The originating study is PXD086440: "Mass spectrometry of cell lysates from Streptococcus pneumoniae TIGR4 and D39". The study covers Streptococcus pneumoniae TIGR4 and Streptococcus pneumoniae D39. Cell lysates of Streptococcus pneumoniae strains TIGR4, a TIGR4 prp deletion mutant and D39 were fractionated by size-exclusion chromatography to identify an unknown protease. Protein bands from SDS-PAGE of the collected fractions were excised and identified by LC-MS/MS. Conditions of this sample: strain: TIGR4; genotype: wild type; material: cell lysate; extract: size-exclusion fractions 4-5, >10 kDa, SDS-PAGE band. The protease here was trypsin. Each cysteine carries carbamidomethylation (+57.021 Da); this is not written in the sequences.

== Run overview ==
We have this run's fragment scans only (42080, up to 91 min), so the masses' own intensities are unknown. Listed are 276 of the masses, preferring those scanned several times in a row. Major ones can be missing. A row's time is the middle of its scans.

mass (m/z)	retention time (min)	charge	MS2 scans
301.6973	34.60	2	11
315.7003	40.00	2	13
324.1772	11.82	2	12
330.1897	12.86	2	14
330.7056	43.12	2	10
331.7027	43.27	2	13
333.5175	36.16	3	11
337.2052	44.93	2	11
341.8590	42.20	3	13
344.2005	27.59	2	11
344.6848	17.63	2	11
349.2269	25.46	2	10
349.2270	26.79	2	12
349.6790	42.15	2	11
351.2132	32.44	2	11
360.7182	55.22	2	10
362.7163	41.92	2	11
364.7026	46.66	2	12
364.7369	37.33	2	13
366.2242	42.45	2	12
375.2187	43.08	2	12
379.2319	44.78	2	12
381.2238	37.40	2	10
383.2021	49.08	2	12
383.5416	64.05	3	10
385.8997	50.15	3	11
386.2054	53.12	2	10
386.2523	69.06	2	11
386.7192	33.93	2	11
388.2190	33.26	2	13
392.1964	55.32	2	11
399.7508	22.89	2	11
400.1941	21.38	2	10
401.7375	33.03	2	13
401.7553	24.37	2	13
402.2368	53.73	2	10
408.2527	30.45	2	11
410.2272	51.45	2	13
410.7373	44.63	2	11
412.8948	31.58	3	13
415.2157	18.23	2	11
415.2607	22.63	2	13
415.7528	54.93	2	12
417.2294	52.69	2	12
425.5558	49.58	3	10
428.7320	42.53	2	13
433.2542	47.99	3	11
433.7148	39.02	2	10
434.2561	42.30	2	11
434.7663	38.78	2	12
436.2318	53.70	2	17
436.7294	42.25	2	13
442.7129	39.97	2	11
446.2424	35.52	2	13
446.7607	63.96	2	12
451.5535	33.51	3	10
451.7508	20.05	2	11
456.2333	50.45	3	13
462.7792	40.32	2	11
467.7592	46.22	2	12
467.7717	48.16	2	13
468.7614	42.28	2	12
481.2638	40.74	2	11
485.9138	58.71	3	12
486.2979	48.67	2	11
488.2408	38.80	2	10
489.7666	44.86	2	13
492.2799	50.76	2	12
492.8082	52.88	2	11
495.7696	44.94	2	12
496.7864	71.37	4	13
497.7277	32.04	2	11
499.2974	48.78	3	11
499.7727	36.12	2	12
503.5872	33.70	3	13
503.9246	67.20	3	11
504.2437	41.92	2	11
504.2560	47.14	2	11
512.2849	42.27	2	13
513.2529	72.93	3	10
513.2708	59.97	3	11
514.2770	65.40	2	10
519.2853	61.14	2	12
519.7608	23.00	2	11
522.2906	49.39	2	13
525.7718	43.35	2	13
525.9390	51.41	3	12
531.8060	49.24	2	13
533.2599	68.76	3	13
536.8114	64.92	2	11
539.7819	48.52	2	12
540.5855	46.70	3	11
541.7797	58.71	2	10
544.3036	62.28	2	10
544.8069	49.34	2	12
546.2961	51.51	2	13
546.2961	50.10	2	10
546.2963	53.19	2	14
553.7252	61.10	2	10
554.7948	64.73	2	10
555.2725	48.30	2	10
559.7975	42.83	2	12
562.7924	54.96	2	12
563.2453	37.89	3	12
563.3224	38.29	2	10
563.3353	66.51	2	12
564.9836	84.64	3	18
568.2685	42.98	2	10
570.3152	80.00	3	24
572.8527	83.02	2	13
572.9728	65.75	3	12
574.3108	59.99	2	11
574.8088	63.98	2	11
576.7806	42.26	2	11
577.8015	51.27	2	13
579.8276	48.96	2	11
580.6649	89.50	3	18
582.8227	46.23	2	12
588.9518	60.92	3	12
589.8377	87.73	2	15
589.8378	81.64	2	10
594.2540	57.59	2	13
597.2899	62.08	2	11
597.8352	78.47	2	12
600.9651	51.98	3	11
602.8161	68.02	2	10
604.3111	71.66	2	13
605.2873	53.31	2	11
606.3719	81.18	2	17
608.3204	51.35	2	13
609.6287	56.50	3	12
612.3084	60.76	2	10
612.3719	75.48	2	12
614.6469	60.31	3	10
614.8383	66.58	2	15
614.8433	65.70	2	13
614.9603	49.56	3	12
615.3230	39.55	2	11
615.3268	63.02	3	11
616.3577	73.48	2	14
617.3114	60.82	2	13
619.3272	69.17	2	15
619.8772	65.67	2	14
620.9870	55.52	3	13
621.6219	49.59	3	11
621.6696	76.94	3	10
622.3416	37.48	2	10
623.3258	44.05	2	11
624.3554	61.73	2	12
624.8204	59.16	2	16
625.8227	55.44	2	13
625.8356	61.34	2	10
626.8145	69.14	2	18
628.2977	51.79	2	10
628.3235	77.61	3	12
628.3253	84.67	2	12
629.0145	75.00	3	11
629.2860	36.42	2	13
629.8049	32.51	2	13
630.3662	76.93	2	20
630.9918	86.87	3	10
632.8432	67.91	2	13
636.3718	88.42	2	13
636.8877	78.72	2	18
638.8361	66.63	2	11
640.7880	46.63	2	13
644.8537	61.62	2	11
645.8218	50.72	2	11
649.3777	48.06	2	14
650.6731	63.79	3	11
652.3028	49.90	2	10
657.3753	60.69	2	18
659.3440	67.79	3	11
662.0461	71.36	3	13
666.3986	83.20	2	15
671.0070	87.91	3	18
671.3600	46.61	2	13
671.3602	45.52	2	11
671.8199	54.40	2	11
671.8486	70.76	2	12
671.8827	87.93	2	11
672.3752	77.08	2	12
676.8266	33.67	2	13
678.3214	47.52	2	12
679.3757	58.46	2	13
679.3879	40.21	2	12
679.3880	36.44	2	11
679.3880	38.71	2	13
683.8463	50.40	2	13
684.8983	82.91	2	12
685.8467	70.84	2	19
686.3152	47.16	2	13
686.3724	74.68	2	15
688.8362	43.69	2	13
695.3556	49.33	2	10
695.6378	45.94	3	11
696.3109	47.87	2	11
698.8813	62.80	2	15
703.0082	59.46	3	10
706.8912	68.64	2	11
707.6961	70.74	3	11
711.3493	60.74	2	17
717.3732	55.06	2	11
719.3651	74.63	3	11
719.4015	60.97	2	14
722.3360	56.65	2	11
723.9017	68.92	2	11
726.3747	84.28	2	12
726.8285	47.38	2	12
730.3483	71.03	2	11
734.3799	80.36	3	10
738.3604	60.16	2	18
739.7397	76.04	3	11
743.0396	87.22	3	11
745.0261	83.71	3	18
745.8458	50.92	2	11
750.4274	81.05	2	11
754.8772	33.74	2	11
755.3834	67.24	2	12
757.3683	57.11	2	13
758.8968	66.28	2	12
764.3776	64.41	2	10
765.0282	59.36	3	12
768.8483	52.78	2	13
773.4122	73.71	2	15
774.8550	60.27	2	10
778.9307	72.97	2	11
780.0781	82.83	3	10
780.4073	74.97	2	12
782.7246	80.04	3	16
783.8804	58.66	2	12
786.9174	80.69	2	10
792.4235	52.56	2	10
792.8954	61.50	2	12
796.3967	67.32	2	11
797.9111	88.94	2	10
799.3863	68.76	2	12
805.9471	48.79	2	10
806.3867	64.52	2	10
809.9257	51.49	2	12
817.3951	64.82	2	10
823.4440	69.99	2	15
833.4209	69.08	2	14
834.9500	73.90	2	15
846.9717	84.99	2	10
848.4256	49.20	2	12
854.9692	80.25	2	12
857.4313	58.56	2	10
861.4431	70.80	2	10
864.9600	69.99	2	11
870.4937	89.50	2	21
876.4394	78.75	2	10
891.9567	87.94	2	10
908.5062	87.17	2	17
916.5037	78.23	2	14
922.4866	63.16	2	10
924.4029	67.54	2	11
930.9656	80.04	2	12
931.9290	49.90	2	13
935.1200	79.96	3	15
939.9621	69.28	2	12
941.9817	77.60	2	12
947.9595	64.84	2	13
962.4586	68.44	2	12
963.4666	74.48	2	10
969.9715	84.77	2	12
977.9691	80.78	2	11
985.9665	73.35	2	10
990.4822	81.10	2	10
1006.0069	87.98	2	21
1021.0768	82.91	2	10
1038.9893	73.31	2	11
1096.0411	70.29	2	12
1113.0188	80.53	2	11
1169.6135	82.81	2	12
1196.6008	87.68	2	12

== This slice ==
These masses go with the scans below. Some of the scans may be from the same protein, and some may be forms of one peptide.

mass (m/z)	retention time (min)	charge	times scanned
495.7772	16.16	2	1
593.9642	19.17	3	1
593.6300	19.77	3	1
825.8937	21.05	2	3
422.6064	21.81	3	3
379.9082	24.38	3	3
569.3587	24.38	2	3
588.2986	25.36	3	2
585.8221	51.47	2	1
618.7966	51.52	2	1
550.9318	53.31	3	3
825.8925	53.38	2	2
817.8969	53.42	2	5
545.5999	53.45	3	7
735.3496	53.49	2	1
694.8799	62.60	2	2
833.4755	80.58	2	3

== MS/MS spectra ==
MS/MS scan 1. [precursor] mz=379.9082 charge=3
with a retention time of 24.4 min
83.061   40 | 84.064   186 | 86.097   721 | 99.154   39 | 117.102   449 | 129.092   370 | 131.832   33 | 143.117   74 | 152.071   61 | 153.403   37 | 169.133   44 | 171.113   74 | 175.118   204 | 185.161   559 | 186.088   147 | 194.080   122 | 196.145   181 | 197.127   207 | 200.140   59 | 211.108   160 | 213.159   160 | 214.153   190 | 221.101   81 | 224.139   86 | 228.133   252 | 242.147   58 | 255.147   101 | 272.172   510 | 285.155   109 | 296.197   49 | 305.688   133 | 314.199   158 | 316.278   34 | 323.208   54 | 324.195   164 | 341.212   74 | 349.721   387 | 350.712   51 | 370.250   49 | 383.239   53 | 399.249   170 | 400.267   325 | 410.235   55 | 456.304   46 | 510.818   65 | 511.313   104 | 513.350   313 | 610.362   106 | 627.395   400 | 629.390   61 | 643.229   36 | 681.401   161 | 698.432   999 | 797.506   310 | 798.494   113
Best candidate: VQIVANLKPR
Match confidence: almost certain, 99%
Fragment assignments:
83.061   40 <?> | 84.064   186 <?> | 86.097   721 <imm(L/I)> | 99.154   39 <?> | 117.102   449 <?> | 129.092   370 <?> | 131.832   33 <?> | 143.117   74 <int(VA-CO)> | 152.071   61 <?> | 153.403   37 <?> | 169.133   44 <?> | 171.113   74 <int(VA)> | 175.118   204 <y1> | 185.161   559 <?> | 186.088   147 <int(AN)> | 194.080   122 <?> | 196.145   181 <?> | 197.127   207 <?> | 200.140   59 <a2> | 211.108   160 <b2-NH3> | 213.159   160 <int(IV)> | 214.153   190 <?> | 221.101   81 <?> | 224.139   86 <?> | 228.133   252 <b2> | 242.147   58 <?> | 255.147   101 <y2-NH3> | 272.172   510 <y2> | 285.155   109 <int(VAN)> | 296.197   49 <?> | 305.688   133 <y5-NH3 2+> | 314.199   158 <y5 2+> | 316.278   34 <?> | 323.208   54 <b3-H2O> | 324.195   164 <b3-NH3> | 341.212   74 <b3> | 349.721   387 <y6 2+> | 350.712   51 <?> | 370.250   49 <?> | 383.239   53 <y3-NH3> | 399.249   170 <y7 2+> | 400.267   325 <y3> | 410.235   55 <?> | 456.304   46 <?> | 510.818   65 <?> | 511.313   104 <y9-NH3 2+> | 513.350   313 <y4> | 610.362   106 <y5-NH3> | 627.395   400 <y5> | 629.390   61 <?> | 643.229   36 <?> | 681.401   161 <y6-NH3> | 698.432   999 <y6> | 797.506   310 <y7> | 798.494   113 <?>

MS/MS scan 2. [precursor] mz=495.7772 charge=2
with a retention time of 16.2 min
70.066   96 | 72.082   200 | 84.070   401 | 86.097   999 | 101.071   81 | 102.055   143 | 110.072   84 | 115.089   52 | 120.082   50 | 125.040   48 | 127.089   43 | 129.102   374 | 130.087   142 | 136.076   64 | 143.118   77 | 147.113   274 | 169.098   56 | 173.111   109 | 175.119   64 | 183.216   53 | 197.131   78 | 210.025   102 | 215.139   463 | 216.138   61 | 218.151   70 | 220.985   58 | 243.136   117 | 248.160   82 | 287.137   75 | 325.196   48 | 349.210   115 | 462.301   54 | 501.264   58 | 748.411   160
Best candidate: LEGTQLTTK
Match confidence: almost certain, 99%
Fragment assignments:
70.066   96 <?> | 72.082   200 <?> | 84.070   401 <?> | 86.097   999 <imm(L/I)> | 101.071   81 <imm(Q)> | 102.055   143 <imm(E)> | 110.072   84 <?> | 115.089   52 <?> | 120.082   50 <?> | 125.040   48 <?> | 127.089   43 <?> | 129.102   374 <y1-H2O> | 130.087   142 <y1-NH3> | 136.076   64 <?> | 143.118   77 <?> | 147.113   274 <y1> | 169.098   56 <?> | 173.111   109 <?> | 175.119   64 <?> | 183.216   53 <?> | 197.131   78 <?> | 210.025   102 <?> | 215.139   463 <a2> | 216.138   61 <?> | 218.151   70 <?> | 220.985   58 <?> | 243.136   117 <b2> | 248.160   82 <y2> | 287.137   75 <int(GTQ)> | 325.196   48 <?> | 349.210   115 <y3> | 462.301   54 <y4> | 501.264   58 <?> | 748.411   160 <y7>

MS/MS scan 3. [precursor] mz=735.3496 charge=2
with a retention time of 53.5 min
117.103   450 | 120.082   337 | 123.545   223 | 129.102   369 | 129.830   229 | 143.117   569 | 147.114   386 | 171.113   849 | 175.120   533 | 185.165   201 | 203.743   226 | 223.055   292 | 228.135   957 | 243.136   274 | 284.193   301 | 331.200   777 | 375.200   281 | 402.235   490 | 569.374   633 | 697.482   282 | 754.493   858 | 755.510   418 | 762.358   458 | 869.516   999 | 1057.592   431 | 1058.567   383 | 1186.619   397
Best candidate: VQFFADSGTDAPSK
Match confidence: highly likely, 90%
Fragment assignments:
117.103   450 <?> | 120.082   337 <imm(F)> | 123.545   223 <?> | 129.102   369 <y1-H2O> | 129.830   229 <?> | 143.117   569 <?> | 147.114   386 <y1> | 171.113   849 <?> | 175.120   533 <?> | 185.165   201 <?> | 203.743   226 <?> | 223.055   292 <?> | 228.135   957 <b2> | 243.136   274 <?> | 284.193   301 <?> | 331.200   777 <y3> | 375.200   281 <b3> | 402.235   490 <y4> | 569.374   633 <?> | 697.482   282 <?> | 754.493   858 <?> | 755.510   418 <?> | 762.358   458 <y8> | 869.516   999 <?> | 1057.592   431 <?> | 1058.567   383 <?> | 1186.619   397 <?>

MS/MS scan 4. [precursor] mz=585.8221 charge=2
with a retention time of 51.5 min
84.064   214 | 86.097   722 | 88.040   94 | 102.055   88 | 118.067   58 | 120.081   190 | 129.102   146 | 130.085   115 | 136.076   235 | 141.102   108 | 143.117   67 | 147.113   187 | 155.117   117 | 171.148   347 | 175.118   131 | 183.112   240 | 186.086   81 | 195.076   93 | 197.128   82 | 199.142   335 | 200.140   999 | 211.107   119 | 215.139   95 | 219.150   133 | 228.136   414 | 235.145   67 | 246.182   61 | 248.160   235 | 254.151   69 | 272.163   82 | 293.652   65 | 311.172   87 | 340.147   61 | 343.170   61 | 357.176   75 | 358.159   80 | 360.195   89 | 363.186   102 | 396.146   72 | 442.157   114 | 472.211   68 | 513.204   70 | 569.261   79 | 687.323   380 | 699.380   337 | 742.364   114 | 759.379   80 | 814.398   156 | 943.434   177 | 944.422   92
Best candidate: TVAAVQEDLPK
Match confidence: about even, 45%
Fragment assignments:
84.064   214 <?> | 86.097   722 <imm(L/I)> | 88.040   94 <imm(D)> | 102.055   88 <imm(E)> | 118.067   58 <?> | 120.081   190 <?> | 129.102   146 <y1-H2O> | 130.085   115 <y1-NH3> | 136.076   235 <?> | 141.102   108 <?> | 143.117   67 <?> | 147.113   187 <y1> | 155.117   117 <?> | 171.148   347 <?> | 175.118   131 <?> | 183.112   240 <b2-H2O> | 186.086   81 <?> | 195.076   93 <?> | 197.128   82 <?> | 199.142   335 <?> | 200.140   999 <?> | 211.107   119 <?> | 215.139   95 <?> | 219.150   133 <?> | 228.136   414 <?> | 235.145   67 <?> | 246.182   61 <?> | 248.160   235 <?> | 254.151   69 <b3-H2O> | 272.163   82 <b3> | 293.652   65 <?> | 311.172   87 <?> | 340.147   61 <?> | 343.170   61 <?> | 357.176   75 <int(VQE)> | 358.159   80 <int(EDL)> | 360.195   89 <?> | 363.186   102 <?> | 396.146   72 <?> | 442.157   114 <?> | 472.211   68 <?> | 513.204   70 <?> | 569.261   79 <?> | 687.323   380 <?> | 699.380   337 <b7> | 742.364   114 <?> | 759.379   80 <?> | 814.398   156 <b8> | 943.434   177 <?> | 944.422   92 <?>

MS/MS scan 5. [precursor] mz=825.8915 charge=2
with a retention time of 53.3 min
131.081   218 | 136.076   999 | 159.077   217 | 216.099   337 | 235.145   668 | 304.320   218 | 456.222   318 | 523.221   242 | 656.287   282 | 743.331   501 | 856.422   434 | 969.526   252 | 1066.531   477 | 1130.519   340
Best candidate: YVSQGM(+15.99)ILSAEHDGK
Match confidence: highly likely, 90%
Fragment assignments:
131.081   218 <int(SA-CO)> | 136.076   999 <imm(Y)> | 159.077   217 <int(SA)> | 216.099   337 <int(SQ)> | 235.145   668 <a2> | 304.320   218 <?> | 456.222   318 <y4> | 523.221   242 <?> | 656.287   282 <?> | 743.331   501 <y7> | 856.422   434 <y8> | 969.526   252 <?> | 1066.531   477 <b10> | 1130.519   340 <?>

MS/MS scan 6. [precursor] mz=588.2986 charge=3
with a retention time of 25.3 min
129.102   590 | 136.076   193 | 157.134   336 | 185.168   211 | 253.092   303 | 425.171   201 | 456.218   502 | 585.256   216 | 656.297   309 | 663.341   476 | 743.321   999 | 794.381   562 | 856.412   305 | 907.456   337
Against scan 5, this peptide measures about 112.11 Da heavier. Shared peaks include that scan's y4, y7 and y8.
Best candidate: KYVSQGMILSAEHDGK
Match confidence: highly likely, 90%
Fragment assignments:
129.102   590 <y1-H2O> | 136.076   193 <imm(Y)> | 157.134   336 <?> | 185.168   211 <?> | 253.092   303 <int(HD)> | 425.171   201 <?> | 456.218   502 <y4> | 585.256   216 <y5> | 656.297   309 <y6> | 663.341   476 <b6> | 743.321   999 <y7> | 794.381   562 <b7> | 856.412   305 <y8> | 907.456   337 <b8>

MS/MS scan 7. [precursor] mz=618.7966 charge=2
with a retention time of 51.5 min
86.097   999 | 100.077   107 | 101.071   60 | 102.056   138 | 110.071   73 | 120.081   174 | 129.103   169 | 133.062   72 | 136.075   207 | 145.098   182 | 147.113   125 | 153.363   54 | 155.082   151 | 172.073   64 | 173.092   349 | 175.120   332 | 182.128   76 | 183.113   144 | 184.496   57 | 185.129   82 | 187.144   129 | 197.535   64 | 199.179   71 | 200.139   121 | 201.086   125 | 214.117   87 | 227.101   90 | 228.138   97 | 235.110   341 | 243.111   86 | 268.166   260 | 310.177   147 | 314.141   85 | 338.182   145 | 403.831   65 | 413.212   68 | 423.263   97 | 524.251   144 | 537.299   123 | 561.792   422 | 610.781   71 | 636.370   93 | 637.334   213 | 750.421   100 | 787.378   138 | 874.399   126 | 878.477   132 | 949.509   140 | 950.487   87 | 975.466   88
Best candidate: AENGDILGEYR
Match confidence: almost certain, 99%
Fragment assignments:
86.097   999 <imm(L/I)> | 100.077   107 <?> | 101.071   60 <?> | 102.056   138 <imm(E)> | 110.071   73 <?> | 120.081   174 <?> | 129.103   169 <?> | 133.062   72 <?> | 136.075   207 <imm(Y)> | 145.098   182 <?> | 147.113   125 <?> | 153.363   54 <?> | 155.082   151 <?> | 172.073   64 <?> | 173.092   349 <a2> | 175.120   332 <y1> | 182.128   76 <?> | 183.113   144 <?> | 184.496   57 <?> | 185.129   82 <?> | 187.144   129 <?> | 197.535   64 <?> | 199.179   71 <?> | 200.139   121 <?> | 201.086   125 <b2> | 214.117   87 <?> | 227.101   90 <?> | 228.138   97 <?> | 235.110   341 <?> | 243.111   86 <?> | 268.166   260 <?> | 310.177   147 <?> | 314.141   85 <?> | 338.182   145 <y2> | 403.831   65 <?> | 413.212   68 <?> | 423.263   97 <?> | 524.251   144 <y4> | 537.299   123 <?> | 561.792   422 <?> | 610.781   71 <?> | 636.370   93 <?> | 637.334   213 <y5> | 750.421   100 <y6> | 787.378   138 <?> | 874.399   126 <?> | 878.477   132 <?> | 949.509   140 <?> | 950.487   87 <?> | 975.466   88 <?>

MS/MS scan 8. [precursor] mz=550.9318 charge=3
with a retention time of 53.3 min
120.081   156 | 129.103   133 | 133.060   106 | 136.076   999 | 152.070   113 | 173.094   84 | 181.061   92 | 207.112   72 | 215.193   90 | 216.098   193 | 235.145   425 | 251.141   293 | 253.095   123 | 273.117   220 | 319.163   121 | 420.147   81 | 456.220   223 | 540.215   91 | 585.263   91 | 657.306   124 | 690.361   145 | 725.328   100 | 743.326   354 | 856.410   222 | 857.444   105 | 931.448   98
The same neutral mass as scan 5, in a different charge state and at about the same time. Shared peaks include scan 5's y4, y7 and y8.
Best candidate: YVSQGM(+15.99)ILSAEHDGK
Match confidence: highly likely, 90%
Fragment assignments:
120.081   156 <?> | 129.103   133 <y1-H2O> | 133.060   106 <?> | 136.076   999 <imm(Y)> | 152.070   113 <?> | 173.094   84 <?> | 181.061   92 <?> | 207.112   72 <?> | 215.193   90 <?> | 216.098   193 <int(SQ)> | 235.145   425 <a2> | 251.141   293 <?> | 253.095   123 <int(HD)> | 273.117   220 <int(SQG)> | 319.163   121 <y3> | 420.147   81 <?> | 456.220   223 <y4> | 540.215   91 <?> | 585.263   91 <y5> | 657.306   124 <?> | 690.361   145 <?> | 725.328   100 <y7-H2O> | 743.326   354 <y7> | 856.410   222 <y8> | 857.444   105 <?> | 931.448   98 <?>

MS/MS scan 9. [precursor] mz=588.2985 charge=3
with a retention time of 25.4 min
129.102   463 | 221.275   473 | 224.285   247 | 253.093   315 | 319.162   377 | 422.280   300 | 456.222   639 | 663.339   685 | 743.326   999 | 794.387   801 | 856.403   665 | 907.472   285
The same precursor as scan 6 and at about the same time. Recurring here: scan 6's b6, b7, b8, y4, y7 and y8.
Best candidate: KYVSQGMILSAEHDGK
Match confidence: highly likely, 90%
Fragment assignments:
129.102   463 <y1-H2O> | 221.275   473 <?> | 224.285   247 <?> | 253.093   315 <int(HD)> | 319.162   377 <y3> | 422.280   300 <?> | 456.222   639 <y4> | 663.339   685 <b6> | 743.326   999 <y7> | 794.387   801 <b7> | 856.403   665 <y8> | 907.472   285 <b8>

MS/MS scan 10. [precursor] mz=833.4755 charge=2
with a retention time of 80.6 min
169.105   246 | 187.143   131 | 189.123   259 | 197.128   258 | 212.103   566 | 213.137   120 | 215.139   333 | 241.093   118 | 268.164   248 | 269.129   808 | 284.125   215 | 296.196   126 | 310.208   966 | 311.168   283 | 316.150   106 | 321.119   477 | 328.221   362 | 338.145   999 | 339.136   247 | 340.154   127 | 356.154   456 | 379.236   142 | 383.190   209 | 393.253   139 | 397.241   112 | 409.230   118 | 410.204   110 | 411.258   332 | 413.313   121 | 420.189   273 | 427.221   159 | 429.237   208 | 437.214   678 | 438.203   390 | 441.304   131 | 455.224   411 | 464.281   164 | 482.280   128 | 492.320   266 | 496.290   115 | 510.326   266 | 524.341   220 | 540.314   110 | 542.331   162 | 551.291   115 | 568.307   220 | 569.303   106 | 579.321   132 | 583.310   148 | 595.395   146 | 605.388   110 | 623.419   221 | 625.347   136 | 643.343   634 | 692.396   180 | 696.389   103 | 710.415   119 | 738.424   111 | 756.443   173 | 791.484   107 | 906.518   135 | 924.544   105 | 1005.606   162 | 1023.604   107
Best candidate: LTLLTVDPAVPNGSVIG
Match confidence: highly likely, 90%
Fragment assignments:
169.105   246 <?> | 187.143   131 <a2> | 189.123   259 <y2> | 197.128   258 <b2-H2O> | 212.103   566 <?> | 213.137   120 <?> | 215.139   333 <b2> | 241.093   118 <?> | 268.164   248 <int(PAV)> | 269.129   808 <?> | 284.125   215 <int(DPA)> | 296.196   126 <?> | 310.208   966 <b3-H2O> | 311.168   283 <int(VPN)> | 316.150   106 <int(TVD)> | 321.119   477 <?> | 328.221   362 <b3> | 338.145   999 <?> | 339.136   247 <?> | 340.154   127 <?> | 356.154   456 <int(PNGS)> | 379.236   142 <?> | 383.190   209 <int(VDPA)> | 393.253   139 <?> | 397.241   112 <?> | 409.230   118 <?> | 410.204   110 <?> | 411.258   332 <?> | 413.313   121 <a4> | 420.189   273 <?> | 427.221   159 <?> | 429.237   208 <?> | 437.214   678 <?> | 438.203   390 <?> | 441.304   131 <b4> | 455.224   411 <int(PNGSV)> | 464.281   164 <?> | 482.280   128 <?> | 492.320   266 <?> | 496.290   115 <?> | 510.326   266 <?> | 524.341   220 <b5-H2O> | 540.314   110 <?> | 542.331   162 <?> | 551.291   115 <?> | 568.307   220 <int(PNGSVI)> | 569.303   106 <?> | 579.321   132 <?> | 583.310   148 <?> | 595.395   146 <?> | 605.388   110 <?> | 623.419   221 <b6-H2O> | 625.347   136 <?> | 643.343   634 <y7> | 692.396   180 <?> | 696.389   103 <?> | 710.415   119 <?> | 738.424   111 <?> | 756.443   173 <b7> | 791.484   107 <?> | 906.518   135 <b9-H2O> | 924.544   105 <b9> | 1005.606   162 <b10-H2O> | 1023.604   107 <b10>

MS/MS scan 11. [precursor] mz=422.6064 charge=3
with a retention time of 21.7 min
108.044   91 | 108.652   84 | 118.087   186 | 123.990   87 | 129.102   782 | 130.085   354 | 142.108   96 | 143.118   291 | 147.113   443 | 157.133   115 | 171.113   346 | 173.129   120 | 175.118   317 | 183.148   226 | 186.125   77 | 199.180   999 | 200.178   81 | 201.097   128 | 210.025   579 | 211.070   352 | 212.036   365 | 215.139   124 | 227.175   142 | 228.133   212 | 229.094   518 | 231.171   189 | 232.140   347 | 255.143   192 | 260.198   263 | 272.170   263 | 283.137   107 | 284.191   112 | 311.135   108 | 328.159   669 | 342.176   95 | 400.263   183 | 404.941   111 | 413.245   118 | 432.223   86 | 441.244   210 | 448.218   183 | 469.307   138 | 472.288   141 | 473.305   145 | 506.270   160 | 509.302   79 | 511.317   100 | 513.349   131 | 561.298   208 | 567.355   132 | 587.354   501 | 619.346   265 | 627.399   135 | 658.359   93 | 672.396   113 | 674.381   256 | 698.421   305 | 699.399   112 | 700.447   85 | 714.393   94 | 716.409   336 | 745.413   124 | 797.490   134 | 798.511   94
Relative to scan 1, this peptide measures about 128.09 Da heavier. The peaks in common include that scan's y1, y2, y3, y4, y5, y6 and y7. Moved by the same mass: scan 1's b3 to 469.307 (b4 here).
Best candidate: KVQIVANLKPR
Match confidence: highly likely, 90%
Fragment assignments:
108.044   91 <?> | 108.652   84 <?> | 118.087   186 <?> | 123.990   87 <?> | 129.102   782 <?> | 130.085   354 <?> | 142.108   96 <?> | 143.118   291 <?> | 147.113   443 <?> | 157.133   115 <?> | 171.113   346 <?> | 173.129   120 <?> | 175.118   317 <y1> | 183.148   226 <?> | 186.125   77 <?> | 199.180   999 <?> | 200.178   81 <a2> | 201.097   128 <?> | 210.025   579 <?> | 211.070   352 <?> | 212.036   365 <?> | 215.139   124 <?> | 227.175   142 <?> | 228.133   212 <?> | 229.094   518 <?> | 231.171   189 <?> | 232.140   347 <?> | 255.143   192 <y2-NH3> | 260.198   263 <?> | 272.170   263 <y2> | 283.137   107 <?> | 284.191   112 <?> | 311.135   108 <?> | 328.159   669 <?> | 342.176   95 <?> | 400.263   183 <y3> | 404.941   111 <?> | 413.245   118 <?> | 432.223   86 <?> | 441.244   210 <?> | 448.218   183 <?> | 469.307   138 <b4> | 472.288   141 <?> | 473.305   145 <?> | 506.270   160 <?> | 509.302   79 <?> | 511.317   100 <y9-NH3 2+> | 513.349   131 <y4> | 561.298   208 <?> | 567.355   132 <?> | 587.354   501 <?> | 619.346   265 <?> | 627.399   135 <y5> | 658.359   93 <?> | 672.396   113 <?> | 674.381   256 <?> | 698.421   305 <y6> | 699.399   112 <?> | 700.447   85 <?> | 714.393   94 <?> | 716.409   336 <?> | 745.413   124 <?> | 797.490   134 <y7> | 798.511   94 <?>

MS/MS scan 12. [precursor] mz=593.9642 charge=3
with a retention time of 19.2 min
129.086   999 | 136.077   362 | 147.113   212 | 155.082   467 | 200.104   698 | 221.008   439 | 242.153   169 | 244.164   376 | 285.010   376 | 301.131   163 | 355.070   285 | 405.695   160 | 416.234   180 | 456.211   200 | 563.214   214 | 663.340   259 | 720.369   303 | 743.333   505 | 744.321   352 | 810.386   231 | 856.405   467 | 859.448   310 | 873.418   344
Best candidate: KYVSQGM(+15.99)ILSAEHDGK isolated at M+1
Match confidence: highly likely, 85%
Fragment assignments:
129.086   999 <?> | 136.077   362 <imm(Y)> | 147.113   212 <y1> | 155.082   467 <?> | 200.104   698 <?> | 221.008   439 <?> | 242.153   169 <?> | 244.164   376 <?> | 285.010   376 <?> | 301.131   163 <?> | 355.070   285 <?> | 405.695   160 <b7 2+> | 416.234   180 <?> | 456.211   200 <?> | 563.214   214 <?> | 663.340   259 <b6> | 720.369   303 <?> | 743.333   505 <y7> | 744.321   352 <?> | 810.386   231 <b7> | 856.405   467 <y8> | 859.448   310 <?> | 873.418   344 <?>

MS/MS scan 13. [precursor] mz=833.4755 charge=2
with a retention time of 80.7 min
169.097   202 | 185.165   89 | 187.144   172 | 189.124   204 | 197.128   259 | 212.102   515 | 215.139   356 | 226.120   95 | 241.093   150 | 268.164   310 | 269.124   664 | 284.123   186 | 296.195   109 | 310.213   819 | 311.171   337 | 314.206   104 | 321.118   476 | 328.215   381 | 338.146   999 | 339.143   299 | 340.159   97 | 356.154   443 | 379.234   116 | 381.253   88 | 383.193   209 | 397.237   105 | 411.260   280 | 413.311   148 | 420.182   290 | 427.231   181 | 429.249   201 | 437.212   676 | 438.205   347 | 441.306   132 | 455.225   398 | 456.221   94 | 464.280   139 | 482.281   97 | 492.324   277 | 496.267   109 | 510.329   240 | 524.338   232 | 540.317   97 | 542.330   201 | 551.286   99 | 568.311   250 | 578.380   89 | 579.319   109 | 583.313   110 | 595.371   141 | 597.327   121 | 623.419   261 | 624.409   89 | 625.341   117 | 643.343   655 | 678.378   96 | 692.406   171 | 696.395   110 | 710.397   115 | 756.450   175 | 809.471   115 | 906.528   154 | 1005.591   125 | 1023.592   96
The same precursor as scan 10 and at about the same time. Shared peaks include that scan's b2, b4, b7, y2 and y7.
Best candidate: LTLLTVDPAVPNGSVIG
Match confidence: highly likely, 90%
Fragment assignments:
169.097   202 <?> | 185.165   89 <?> | 187.144   172 <a2> | 189.124   204 <y2> | 197.128   259 <b2-H2O> | 212.102   515 <?> | 215.139   356 <b2> | 226.120   95 <?> | 241.093   150 <?> | 268.164   310 <int(PAV)> | 269.124   664 <int(PNG)> | 284.123   186 <int(DPA)> | 296.195   109 <int(LTV-H2O)> | 310.213   819 <b3-H2O> | 311.171   337 <int(VPN)> | 314.206   104 <int(LTV)> | 321.118   476 <?> | 328.215   381 <?> | 338.146   999 <?> | 339.143   299 <?> | 340.159   97 <?> | 356.154   443 <int(PNGS)> | 379.234   116 <?> | 381.253   88 <?> | 383.193   209 <int(VDPA)> | 397.237   105 <?> | 411.260   280 <?> | 413.311   148 <a4> | 420.182   290 <?> | 427.231   181 <?> | 429.249   201 <?> | 437.212   676 <?> | 438.205   347 <?> | 441.306   132 <b4> | 455.225   398 <int(PNGSV)> | 456.221   94 <?> | 464.280   139 <?> | 482.281   97 <?> | 492.324   277 <?> | 496.267   109 <?> | 510.329   240 <?> | 524.338   232 <b5-H2O> | 540.317   97 <?> | 542.330   201 <?> | 551.286   99 <?> | 568.311   250 <int(PNGSVI)> | 578.380   89 <?> | 579.319   109 <?> | 583.313   110 <?> | 595.371   141 <?> | 597.327   121 <?> | 623.419   261 <b6-H2O> | 624.409   89 <?> | 625.341   117 <?> | 643.343   655 <y7> | 678.378   96 <?> | 692.406   171 <?> | 696.395   110 <?> | 710.397   115 <?> | 756.450   175 <b7> | 809.471   115 <?> | 906.528   154 <b9-H2O> | 1005.591   125 <b10-H2O> | 1023.592   96 <?>

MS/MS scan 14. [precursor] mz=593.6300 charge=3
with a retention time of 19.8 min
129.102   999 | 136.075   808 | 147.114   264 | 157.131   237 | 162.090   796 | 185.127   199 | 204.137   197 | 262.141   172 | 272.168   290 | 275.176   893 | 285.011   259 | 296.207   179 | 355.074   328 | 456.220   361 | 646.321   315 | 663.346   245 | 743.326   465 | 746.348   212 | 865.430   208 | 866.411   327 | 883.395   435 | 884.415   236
Against scan 6, the neutral mass is about 15.99 Da heavier. The peaks in common include that scan's b6, y4 and y7.
Best candidate: KYVSQGM(+15.99)ILSAEHDGK
Match confidence: highly likely, 90%
Fragment assignments:
129.102   999 <y1-H2O> | 136.075   808 <imm(Y)> | 147.114   264 <y1> | 157.131   237 <?> | 162.090   796 <?> | 185.127   199 <?> | 204.137   197 <y2> | 262.141   172 <?> | 272.168   290 <?> | 275.176   893 <?> | 285.011   259 <?> | 296.207   179 <?> | 355.074   328 <?> | 456.220   361 <y4> | 646.321   315 <b6-NH3> | 663.346   245 <b6> | 743.326   465 <y7> | 746.348   212 <?> | 865.430   208 <?> | 866.411   327 <?> | 883.395   435 <?> | 884.415   236 <?>

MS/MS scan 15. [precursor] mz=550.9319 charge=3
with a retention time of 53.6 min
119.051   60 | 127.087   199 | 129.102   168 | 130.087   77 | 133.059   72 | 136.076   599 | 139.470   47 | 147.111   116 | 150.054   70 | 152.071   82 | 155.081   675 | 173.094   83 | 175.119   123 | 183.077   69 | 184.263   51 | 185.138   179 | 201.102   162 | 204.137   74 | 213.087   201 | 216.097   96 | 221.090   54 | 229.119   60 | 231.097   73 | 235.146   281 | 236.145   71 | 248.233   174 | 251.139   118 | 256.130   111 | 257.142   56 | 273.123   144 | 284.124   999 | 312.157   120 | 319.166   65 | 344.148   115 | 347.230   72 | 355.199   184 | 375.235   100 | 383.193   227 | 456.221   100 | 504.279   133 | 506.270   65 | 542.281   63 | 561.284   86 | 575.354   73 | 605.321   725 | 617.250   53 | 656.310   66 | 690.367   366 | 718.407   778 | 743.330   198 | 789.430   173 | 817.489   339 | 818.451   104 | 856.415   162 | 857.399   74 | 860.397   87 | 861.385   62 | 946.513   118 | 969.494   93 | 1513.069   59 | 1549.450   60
The same precursor as scan 8 and at about the same time. Shared peaks include scan 8's y3, y4, y7 and y8.
Best candidate: YVSQGM(+15.99)ILSAEHDGK
Match confidence: almost certain, 99%
Fragment assignments:
119.051   60 <?> | 127.087   199 <?> | 129.102   168 <y1-H2O> | 130.087   77 <y1-NH3> | 133.059   72 <?> | 136.076   599 <imm(Y)> | 139.470   47 <?> | 147.111   116 <y1> | 150.054   70 <?> | 152.071   82 <?> | 155.081   675 <?> | 173.094   83 <?> | 175.119   123 <?> | 183.077   69 <?> | 184.263   51 <?> | 185.138   179 <?> | 201.102   162 <?> | 204.137   74 <y2> | 213.087   201 <?> | 216.097   96 <?> | 221.090   54 <?> | 229.119   60 <?> | 231.097   73 <?> | 235.146   281 <a2> | 236.145   71 <?> | 248.233   174 <?> | 251.139   118 <?> | 256.130   111 <?> | 257.142   56 <?> | 273.123   144 <?> | 284.124   999 <?> | 312.157   120 <?> | 319.166   65 <y3> | 344.148   115 <?> | 347.230   72 <?> | 355.199   184 <?> | 375.235   100 <?> | 383.193   227 <?> | 456.221   100 <y4> | 504.279   133 <?> | 506.270   65 <?> | 542.281   63 <?> | 561.284   86 <?> | 575.354   73 <?> | 605.321   725 <?> | 617.250   53 <?> | 656.310   66 <y6> | 690.367   366 <?> | 718.407   778 <?> | 743.330   198 <y7> | 789.430   173 <?> | 817.489   339 <?> | 818.451   104 <?> | 856.415   162 <y8> | 857.399   74 <?> | 860.397   87 <?> | 861.385   62 <?> | 946.513   118 <?> | 969.494   93 <y9> | 1513.069   59 <?> | 1549.450   60 <?>

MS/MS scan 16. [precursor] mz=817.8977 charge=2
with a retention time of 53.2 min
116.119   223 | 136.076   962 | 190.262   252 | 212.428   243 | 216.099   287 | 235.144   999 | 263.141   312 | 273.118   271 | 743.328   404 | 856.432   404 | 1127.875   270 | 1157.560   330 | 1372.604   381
Best candidate: YVSQGMILSAEHDGK
Match confidence: highly likely, 90%
Fragment assignments:
116.119   223 <?> | 136.076   962 <imm(Y)> | 190.262   252 <?> | 212.428   243 <?> | 216.099   287 <int(SQ)> | 235.144   999 <a2> | 263.141   312 <b2> | 273.118   271 <int(SQG)> | 743.328   404 <y7> | 856.432   404 <y8> | 1127.875   270 <?> | 1157.560   330 <y11> | 1372.604   381 <?>

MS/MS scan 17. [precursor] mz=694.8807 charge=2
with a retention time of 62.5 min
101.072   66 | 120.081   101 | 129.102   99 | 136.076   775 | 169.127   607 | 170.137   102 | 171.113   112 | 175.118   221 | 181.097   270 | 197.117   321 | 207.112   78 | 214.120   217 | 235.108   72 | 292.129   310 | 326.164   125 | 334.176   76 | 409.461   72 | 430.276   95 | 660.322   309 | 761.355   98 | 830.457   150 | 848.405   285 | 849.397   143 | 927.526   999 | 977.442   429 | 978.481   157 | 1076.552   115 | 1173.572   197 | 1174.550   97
Best candidate: VAYQPGTLEAIAR
Match confidence: almost certain, 99%
Fragment assignments:
101.072   66 <imm(Q)> | 120.081   101 <?> | 129.102   99 <?> | 136.076   775 <imm(Y)> | 169.127   607 <?> | 170.137   102 <?> | 171.113   112 <b2> | 175.118   221 <y1> | 181.097   270 <?> | 197.117   321 <?> | 207.112   78 <?> | 214.120   217 <?> | 235.108   72 <?> | 292.129   310 <?> | 326.164   125 <?> | 334.176   76 <b3> | 409.461   72 <?> | 430.276   95 <y4> | 660.322   309 <?> | 761.355   98 <?> | 830.457   150 <?> | 848.405   285 <?> | 849.397   143 <?> | 927.526   999 <y9> | 977.442   429 <?> | 978.481   157 <?> | 1076.552   115 <?> | 1173.572   197 <?> | 1174.550   97 <?>

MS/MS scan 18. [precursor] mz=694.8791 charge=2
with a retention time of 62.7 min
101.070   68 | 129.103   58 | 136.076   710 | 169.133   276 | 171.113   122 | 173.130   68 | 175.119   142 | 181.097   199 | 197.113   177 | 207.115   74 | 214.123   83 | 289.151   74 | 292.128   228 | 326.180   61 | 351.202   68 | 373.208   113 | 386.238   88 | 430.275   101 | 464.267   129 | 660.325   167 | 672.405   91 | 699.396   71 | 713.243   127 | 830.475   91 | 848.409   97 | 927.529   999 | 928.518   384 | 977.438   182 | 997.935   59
The same precursor as scan 17 and at about the same time. The peaks in common include that scan's b2, y1, y4 and y9.
Best candidate: VAYQPGTLEAIAR
Match confidence: almost certain, 99%
Fragment assignments:
101.070   68 <imm(Q)> | 129.103   58 <?> | 136.076   710 <imm(Y)> | 169.133   276 <?> | 171.113   122 <b2> | 173.130   68 <?> | 175.119   142 <y1> | 181.097   199 <?> | 197.113   177 <?> | 207.115   74 <?> | 214.123   83 <?> | 289.151   74 <?> | 292.128   228 <int(YQ)> | 326.180   61 <?> | 351.202   68 <?> | 373.208   113 <?> | 386.238   88 <?> | 430.275   101 <y4> | 464.267   129 <y9 2+> | 660.325   167 <?> | 672.405   91 <y6> | 699.396   71 <?> | 713.243   127 <?> | 830.475   91 <y8> | 848.409   97 <?> | 927.529   999 <y9> | 928.518   384 <?> | 977.438   182 <?> | 997.935   59 <?>

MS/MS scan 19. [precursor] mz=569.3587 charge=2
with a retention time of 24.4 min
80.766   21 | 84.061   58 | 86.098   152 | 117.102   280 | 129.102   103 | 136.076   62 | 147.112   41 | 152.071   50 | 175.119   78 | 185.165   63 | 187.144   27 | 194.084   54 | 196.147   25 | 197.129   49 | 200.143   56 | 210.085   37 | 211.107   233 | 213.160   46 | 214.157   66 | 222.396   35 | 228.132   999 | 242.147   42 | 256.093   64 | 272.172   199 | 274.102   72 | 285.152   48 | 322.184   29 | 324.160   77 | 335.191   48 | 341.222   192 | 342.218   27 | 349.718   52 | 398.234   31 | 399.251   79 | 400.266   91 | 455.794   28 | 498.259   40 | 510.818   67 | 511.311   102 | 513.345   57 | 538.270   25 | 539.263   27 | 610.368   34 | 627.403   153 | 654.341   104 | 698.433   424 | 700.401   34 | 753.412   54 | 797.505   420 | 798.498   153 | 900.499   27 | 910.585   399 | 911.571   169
The same neutral mass as scan 1, in a different charge state and at about the same time. Recurring here: scan 1's y2, y3, y4, y5, y6, y6 2+, y7 and y7 2+.
Best candidate: VQIVANLKPR
Match confidence: almost certain, 99%
Fragment assignments:
80.766   21 <?> | 84.061   58 <?> | 86.098   152 <imm(L/I)> | 117.102   280 <?> | 129.102   103 <?> | 136.076   62 <?> | 147.112   41 <?> | 152.071   50 <?> | 175.119   78 <y1> | 185.165   63 <int(IV-CO)> | 187.144   27 <?> | 194.084   54 <?> | 196.147   25 <?> | 197.129   49 <?> | 200.143   56 <a2> | 210.085   37 <?> | 211.107   233 <b2-NH3> | 213.160   46 <int(IV)> | 214.157   66 <?> | 222.396   35 <?> | 228.132   999 <b2> | 242.147   42 <?> | 256.093   64 <?> | 272.172   199 <y2> | 274.102   72 <?> | 285.152   48 <?> | 322.184   29 <?> | 324.160   77 <?> | 335.191   48 <?> | 341.222   192 <b3> | 342.218   27 <?> | 349.718   52 <y6 2+> | 398.234   31 <?> | 399.251   79 <y7 2+> | 400.266   91 <y3> | 455.794   28 <y8 2+> | 498.259   40 <?> | 510.818   67 <?> | 511.311   102 <y9-NH3 2+> | 513.345   57 <y4> | 538.270   25 <?> | 539.263   27 <?> | 610.368   34 <y5-NH3> | 627.403   153 <y5> | 654.341   104 <?> | 698.433   424 <y6> | 700.401   34 <?> | 753.412   54 <?> | 797.505   420 <y7> | 798.498   153 <?> | 900.499   27 <?> | 910.585   399 <y8> | 911.571   169 <?>

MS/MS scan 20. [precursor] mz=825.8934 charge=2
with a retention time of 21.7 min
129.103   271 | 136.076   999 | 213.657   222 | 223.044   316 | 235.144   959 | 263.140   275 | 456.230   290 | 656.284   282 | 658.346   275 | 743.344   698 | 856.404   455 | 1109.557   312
Best candidate: YVSQGM(+15.99)ILSAEHDGK
Match confidence: about even, 60%
Fragment assignments:
129.103   271 <y1-H2O> | 136.076   999 <imm(Y)> | 213.657   222 <?> | 223.044   316 <?> | 235.144   959 <a2> | 263.140   275 <b2> | 456.230   290 <?> | 656.284   282 <?> | 658.346   275 <?> | 743.344   698 <y7> | 856.404   455 <y8> | 1109.557   312 <y11-CH4SO>

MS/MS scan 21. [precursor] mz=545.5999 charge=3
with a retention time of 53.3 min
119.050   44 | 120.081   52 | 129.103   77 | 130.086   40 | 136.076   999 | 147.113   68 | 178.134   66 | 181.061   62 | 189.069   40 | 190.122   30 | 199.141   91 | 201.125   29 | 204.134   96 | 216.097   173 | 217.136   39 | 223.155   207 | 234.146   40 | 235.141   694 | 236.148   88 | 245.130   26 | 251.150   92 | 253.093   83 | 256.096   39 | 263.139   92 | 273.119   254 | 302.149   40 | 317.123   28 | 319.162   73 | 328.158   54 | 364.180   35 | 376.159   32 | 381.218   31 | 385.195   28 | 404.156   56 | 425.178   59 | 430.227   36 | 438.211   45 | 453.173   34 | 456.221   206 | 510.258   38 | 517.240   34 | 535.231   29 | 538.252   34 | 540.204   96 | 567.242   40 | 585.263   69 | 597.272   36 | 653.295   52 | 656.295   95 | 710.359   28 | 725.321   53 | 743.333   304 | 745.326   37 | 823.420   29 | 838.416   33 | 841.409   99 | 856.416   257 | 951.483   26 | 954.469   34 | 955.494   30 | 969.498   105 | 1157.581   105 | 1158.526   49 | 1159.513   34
The same neutral mass as scan 16, in a different charge state and at about the same time. Shared peaks include scan 16's b2, y7 and y8.
Best candidate: YVSQGMILSAEHDGK
Match confidence: almost certain, 99%
Fragment assignments:
119.050   44 <?> | 120.081   52 <?> | 129.103   77 <y1-H2O> | 130.086   40 <y1-NH3> | 136.076   999 <imm(Y)> | 147.113   68 <y1> | 178.134   66 <?> | 181.061   62 <?> | 189.069   40 <int(GM)> | 190.122   30 <?> | 199.141   91 <?> | 201.125   29 <int(LS)> | 204.134   96 <y2> | 216.097   173 <int(SQ)> | 217.136   39 <?> | 223.155   207 <?> | 234.146   40 <?> | 235.141   694 <a2> | 236.148   88 <?> | 245.130   26 <b2-H2O> | 251.150   92 <?> | 253.093   83 <int(HD)> | 256.096   39 <?> | 263.139   92 <b2> | 273.119   254 <int(SQG)> | 302.149   40 <?> | 317.123   28 <?> | 319.162   73 <y3> | 328.158   54 <?> | 364.180   35 <?> | 376.159   32 <?> | 381.218   31 <?> | 385.195   28 <?> | 404.156   56 <?> | 425.178   59 <int(SAEH)> | 430.227   36 <?> | 438.211   45 <y4-H2O> | 453.173   34 <int(AEHD)> | 456.221   206 <y4> | 510.258   38 <?> | 517.240   34 <b5-H2O> | 535.231   29 <?> | 538.252   34 <?> | 540.204   96 <?> | 567.242   40 <?> | 585.263   69 <y5> | 597.272   36 <?> | 653.295   52 <?> | 656.295   95 <y6> | 710.359   28 <?> | 725.321   53 <y7-H2O> | 743.333   304 <y7> | 745.326   37 <?> | 823.420   29 <?> | 838.416   33 <?> | 841.409   99 <?> | 856.416   257 <y8> | 951.483   26 <y9-H2O> | 954.469   34 <?> | 955.494   30 <?> | 969.498   105 <y9> | 1157.581   105 <?> | 1158.526   49 <?> | 1159.513   34 <?>

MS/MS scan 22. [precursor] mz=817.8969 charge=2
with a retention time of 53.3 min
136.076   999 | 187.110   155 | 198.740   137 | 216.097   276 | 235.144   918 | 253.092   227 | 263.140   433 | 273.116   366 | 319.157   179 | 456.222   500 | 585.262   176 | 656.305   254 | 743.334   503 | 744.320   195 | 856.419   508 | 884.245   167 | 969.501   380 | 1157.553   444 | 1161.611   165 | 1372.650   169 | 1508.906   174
The same neutral mass as scan 21, at another charge and at about the same time. Recurring here: scan 21's b2, y3, y4, y5, y6, y7, y8 and y9.
Best candidate: YVSQGMILSAEHDGK
Match confidence: almost certain, 99%
Fragment assignments:
136.076   999 <imm(Y)> | 187.110   155 <y2-NH3> | 198.740   137 <?> | 216.097   276 <int(SQ)> | 235.144   918 <a2> | 253.092   227 <int(HD)> | 263.140   433 <b2> | 273.116   366 <?> | 319.157   179 <y3> | 456.222   500 <y4> | 585.262   176 <y5> | 656.305   254 <y6> | 743.334   503 <y7> | 744.320   195 <?> | 856.419   508 <y8> | 884.245   167 <?> | 969.501   380 <y9> | 1157.553   444 <y11> | 1161.611   165 <?> | 1372.650   169 <y13> | 1508.906   174 <?>

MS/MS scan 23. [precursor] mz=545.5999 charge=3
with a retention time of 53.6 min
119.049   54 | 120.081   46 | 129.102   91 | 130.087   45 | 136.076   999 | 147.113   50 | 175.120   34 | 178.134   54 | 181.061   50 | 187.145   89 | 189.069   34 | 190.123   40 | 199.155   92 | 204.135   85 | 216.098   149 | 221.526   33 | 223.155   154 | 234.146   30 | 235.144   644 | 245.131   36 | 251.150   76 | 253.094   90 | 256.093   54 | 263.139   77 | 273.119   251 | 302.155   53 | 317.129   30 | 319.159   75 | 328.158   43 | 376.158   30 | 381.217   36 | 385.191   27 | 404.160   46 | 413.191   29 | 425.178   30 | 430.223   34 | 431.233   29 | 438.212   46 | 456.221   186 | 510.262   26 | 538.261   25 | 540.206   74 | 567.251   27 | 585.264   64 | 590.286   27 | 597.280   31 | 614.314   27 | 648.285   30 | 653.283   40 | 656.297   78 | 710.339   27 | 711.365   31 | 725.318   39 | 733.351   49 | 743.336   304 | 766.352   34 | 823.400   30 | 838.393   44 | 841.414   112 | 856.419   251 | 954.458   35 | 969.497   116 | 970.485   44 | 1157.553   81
The same precursor as scan 21 and at about the same time. Recurring here: that scan's y2, y3, y4, y5, y6, y7, y8 and y9.
Best candidate: YVSQGMILSAEHDGK
Match confidence: almost certain, 99%
Fragment assignments:
119.049   54 <?> | 120.081   46 <?> | 129.102   91 <y1-H2O> | 130.087   45 <y1-NH3> | 136.076   999 <imm(Y)> | 147.113   50 <y1> | 175.120   34 <?> | 178.134   54 <?> | 181.061   50 <?> | 187.145   89 <?> | 189.069   34 <int(GM)> | 190.123   40 <?> | 199.155   92 <?> | 204.135   85 <y2> | 216.098   149 <int(SQ)> | 221.526   33 <?> | 223.155   154 <?> | 234.146   30 <?> | 235.144   644 <a2> | 245.131   36 <b2-H2O> | 251.150   76 <?> | 253.094   90 <int(HD)> | 256.093   54 <?> | 263.139   77 <b2> | 273.119   251 <int(SQG)> | 302.155   53 <int(GMI)> | 317.129   30 <int(QGM)> | 319.159   75 <y3> | 328.158   43 <?> | 376.158   30 <?> | 381.217   36 <?> | 385.191   27 <?> | 404.160   46 <int(SQGM)> | 413.191   29 <?> | 425.178   30 <int(SAEH)> | 430.223   34 <?> | 431.233   29 <?> | 438.212   46 <y4-H2O> | 456.221   186 <y4> | 510.262   26 <?> | 538.261   25 <?> | 540.206   74 <?> | 567.251   27 <y5-H2O> | 585.264   64 <y5> | 590.286   27 <?> | 597.280   31 <?> | 614.314   27 <?> | 648.285   30 <b6-H2O> | 653.283   40 <?> | 656.297   78 <y6> | 710.339   27 <?> | 711.365   31 <?> | 725.318   39 <y7-H2O> | 733.351   49 <?> | 743.336   304 <y7> | 766.352   34 <?> | 823.400   30 <?> | 838.393   44 <y8-H2O> | 841.414   112 <?> | 856.419   251 <y8> | 954.458   35 <?> | 969.497   116 <y9> | 970.485   44 <?> | 1157.553   81 <y11>

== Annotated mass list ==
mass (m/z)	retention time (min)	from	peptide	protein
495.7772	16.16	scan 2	LEGTQLTTK	bgaA
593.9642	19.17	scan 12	KYVSQGM(+15.99)ILSAEHDGK isolated at M+1	metG
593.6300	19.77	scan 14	KYVSQGM(+15.99)ILSAEHDGK	metG
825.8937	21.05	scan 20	YVSQGM(+15.99)ILSAEHDGK (uncertain)	metG, if the peptide is right
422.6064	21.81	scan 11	KVQIVANLKPR	metG
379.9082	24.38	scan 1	VQIVANLKPR	metG
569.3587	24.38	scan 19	VQIVANLKPR	metG
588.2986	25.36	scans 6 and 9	KYVSQGMILSAEHDGK	metG
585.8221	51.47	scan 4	TVAAVQEDLPK (only a guess)	bgaA, if the peptide is right
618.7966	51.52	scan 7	AENGDILGEYR	bgaA
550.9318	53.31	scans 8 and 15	YVSQGM(+15.99)ILSAEHDGK	metG
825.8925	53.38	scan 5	YVSQGM(+15.99)ILSAEHDGK	metG
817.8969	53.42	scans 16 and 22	YVSQGMILSAEHDGK	metG
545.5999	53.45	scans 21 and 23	YVSQGMILSAEHDGK	metG
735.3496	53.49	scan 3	VQFFADSGTDAPSK	bgaA
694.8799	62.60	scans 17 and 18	VAYQPGTLEAIAR	bgaA
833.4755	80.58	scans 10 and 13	LTLLTVDPAVPNGSVIG	metG

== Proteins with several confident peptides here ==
- Scans 1, 5, 6, 8, 9, 10, 11, 12, 13, 14, 15, 16, 19, 21, 22 and 23: 5 peptides of Methionine--tRNA ligase (metG, P67580). These scans cover residues 618-628 and 633-665 of its 665 residues. Scan 20 may belong here too.
- Scans 2, 3, 7, 17 and 18: 4 peptides of Beta-galactosidase (bgaA, A0A0H2UP19). These scans cover residues 837-849, 1447-1455, 1712-1722 and 1896-1909 of its 2233 residues. Scan 4 may belong here too.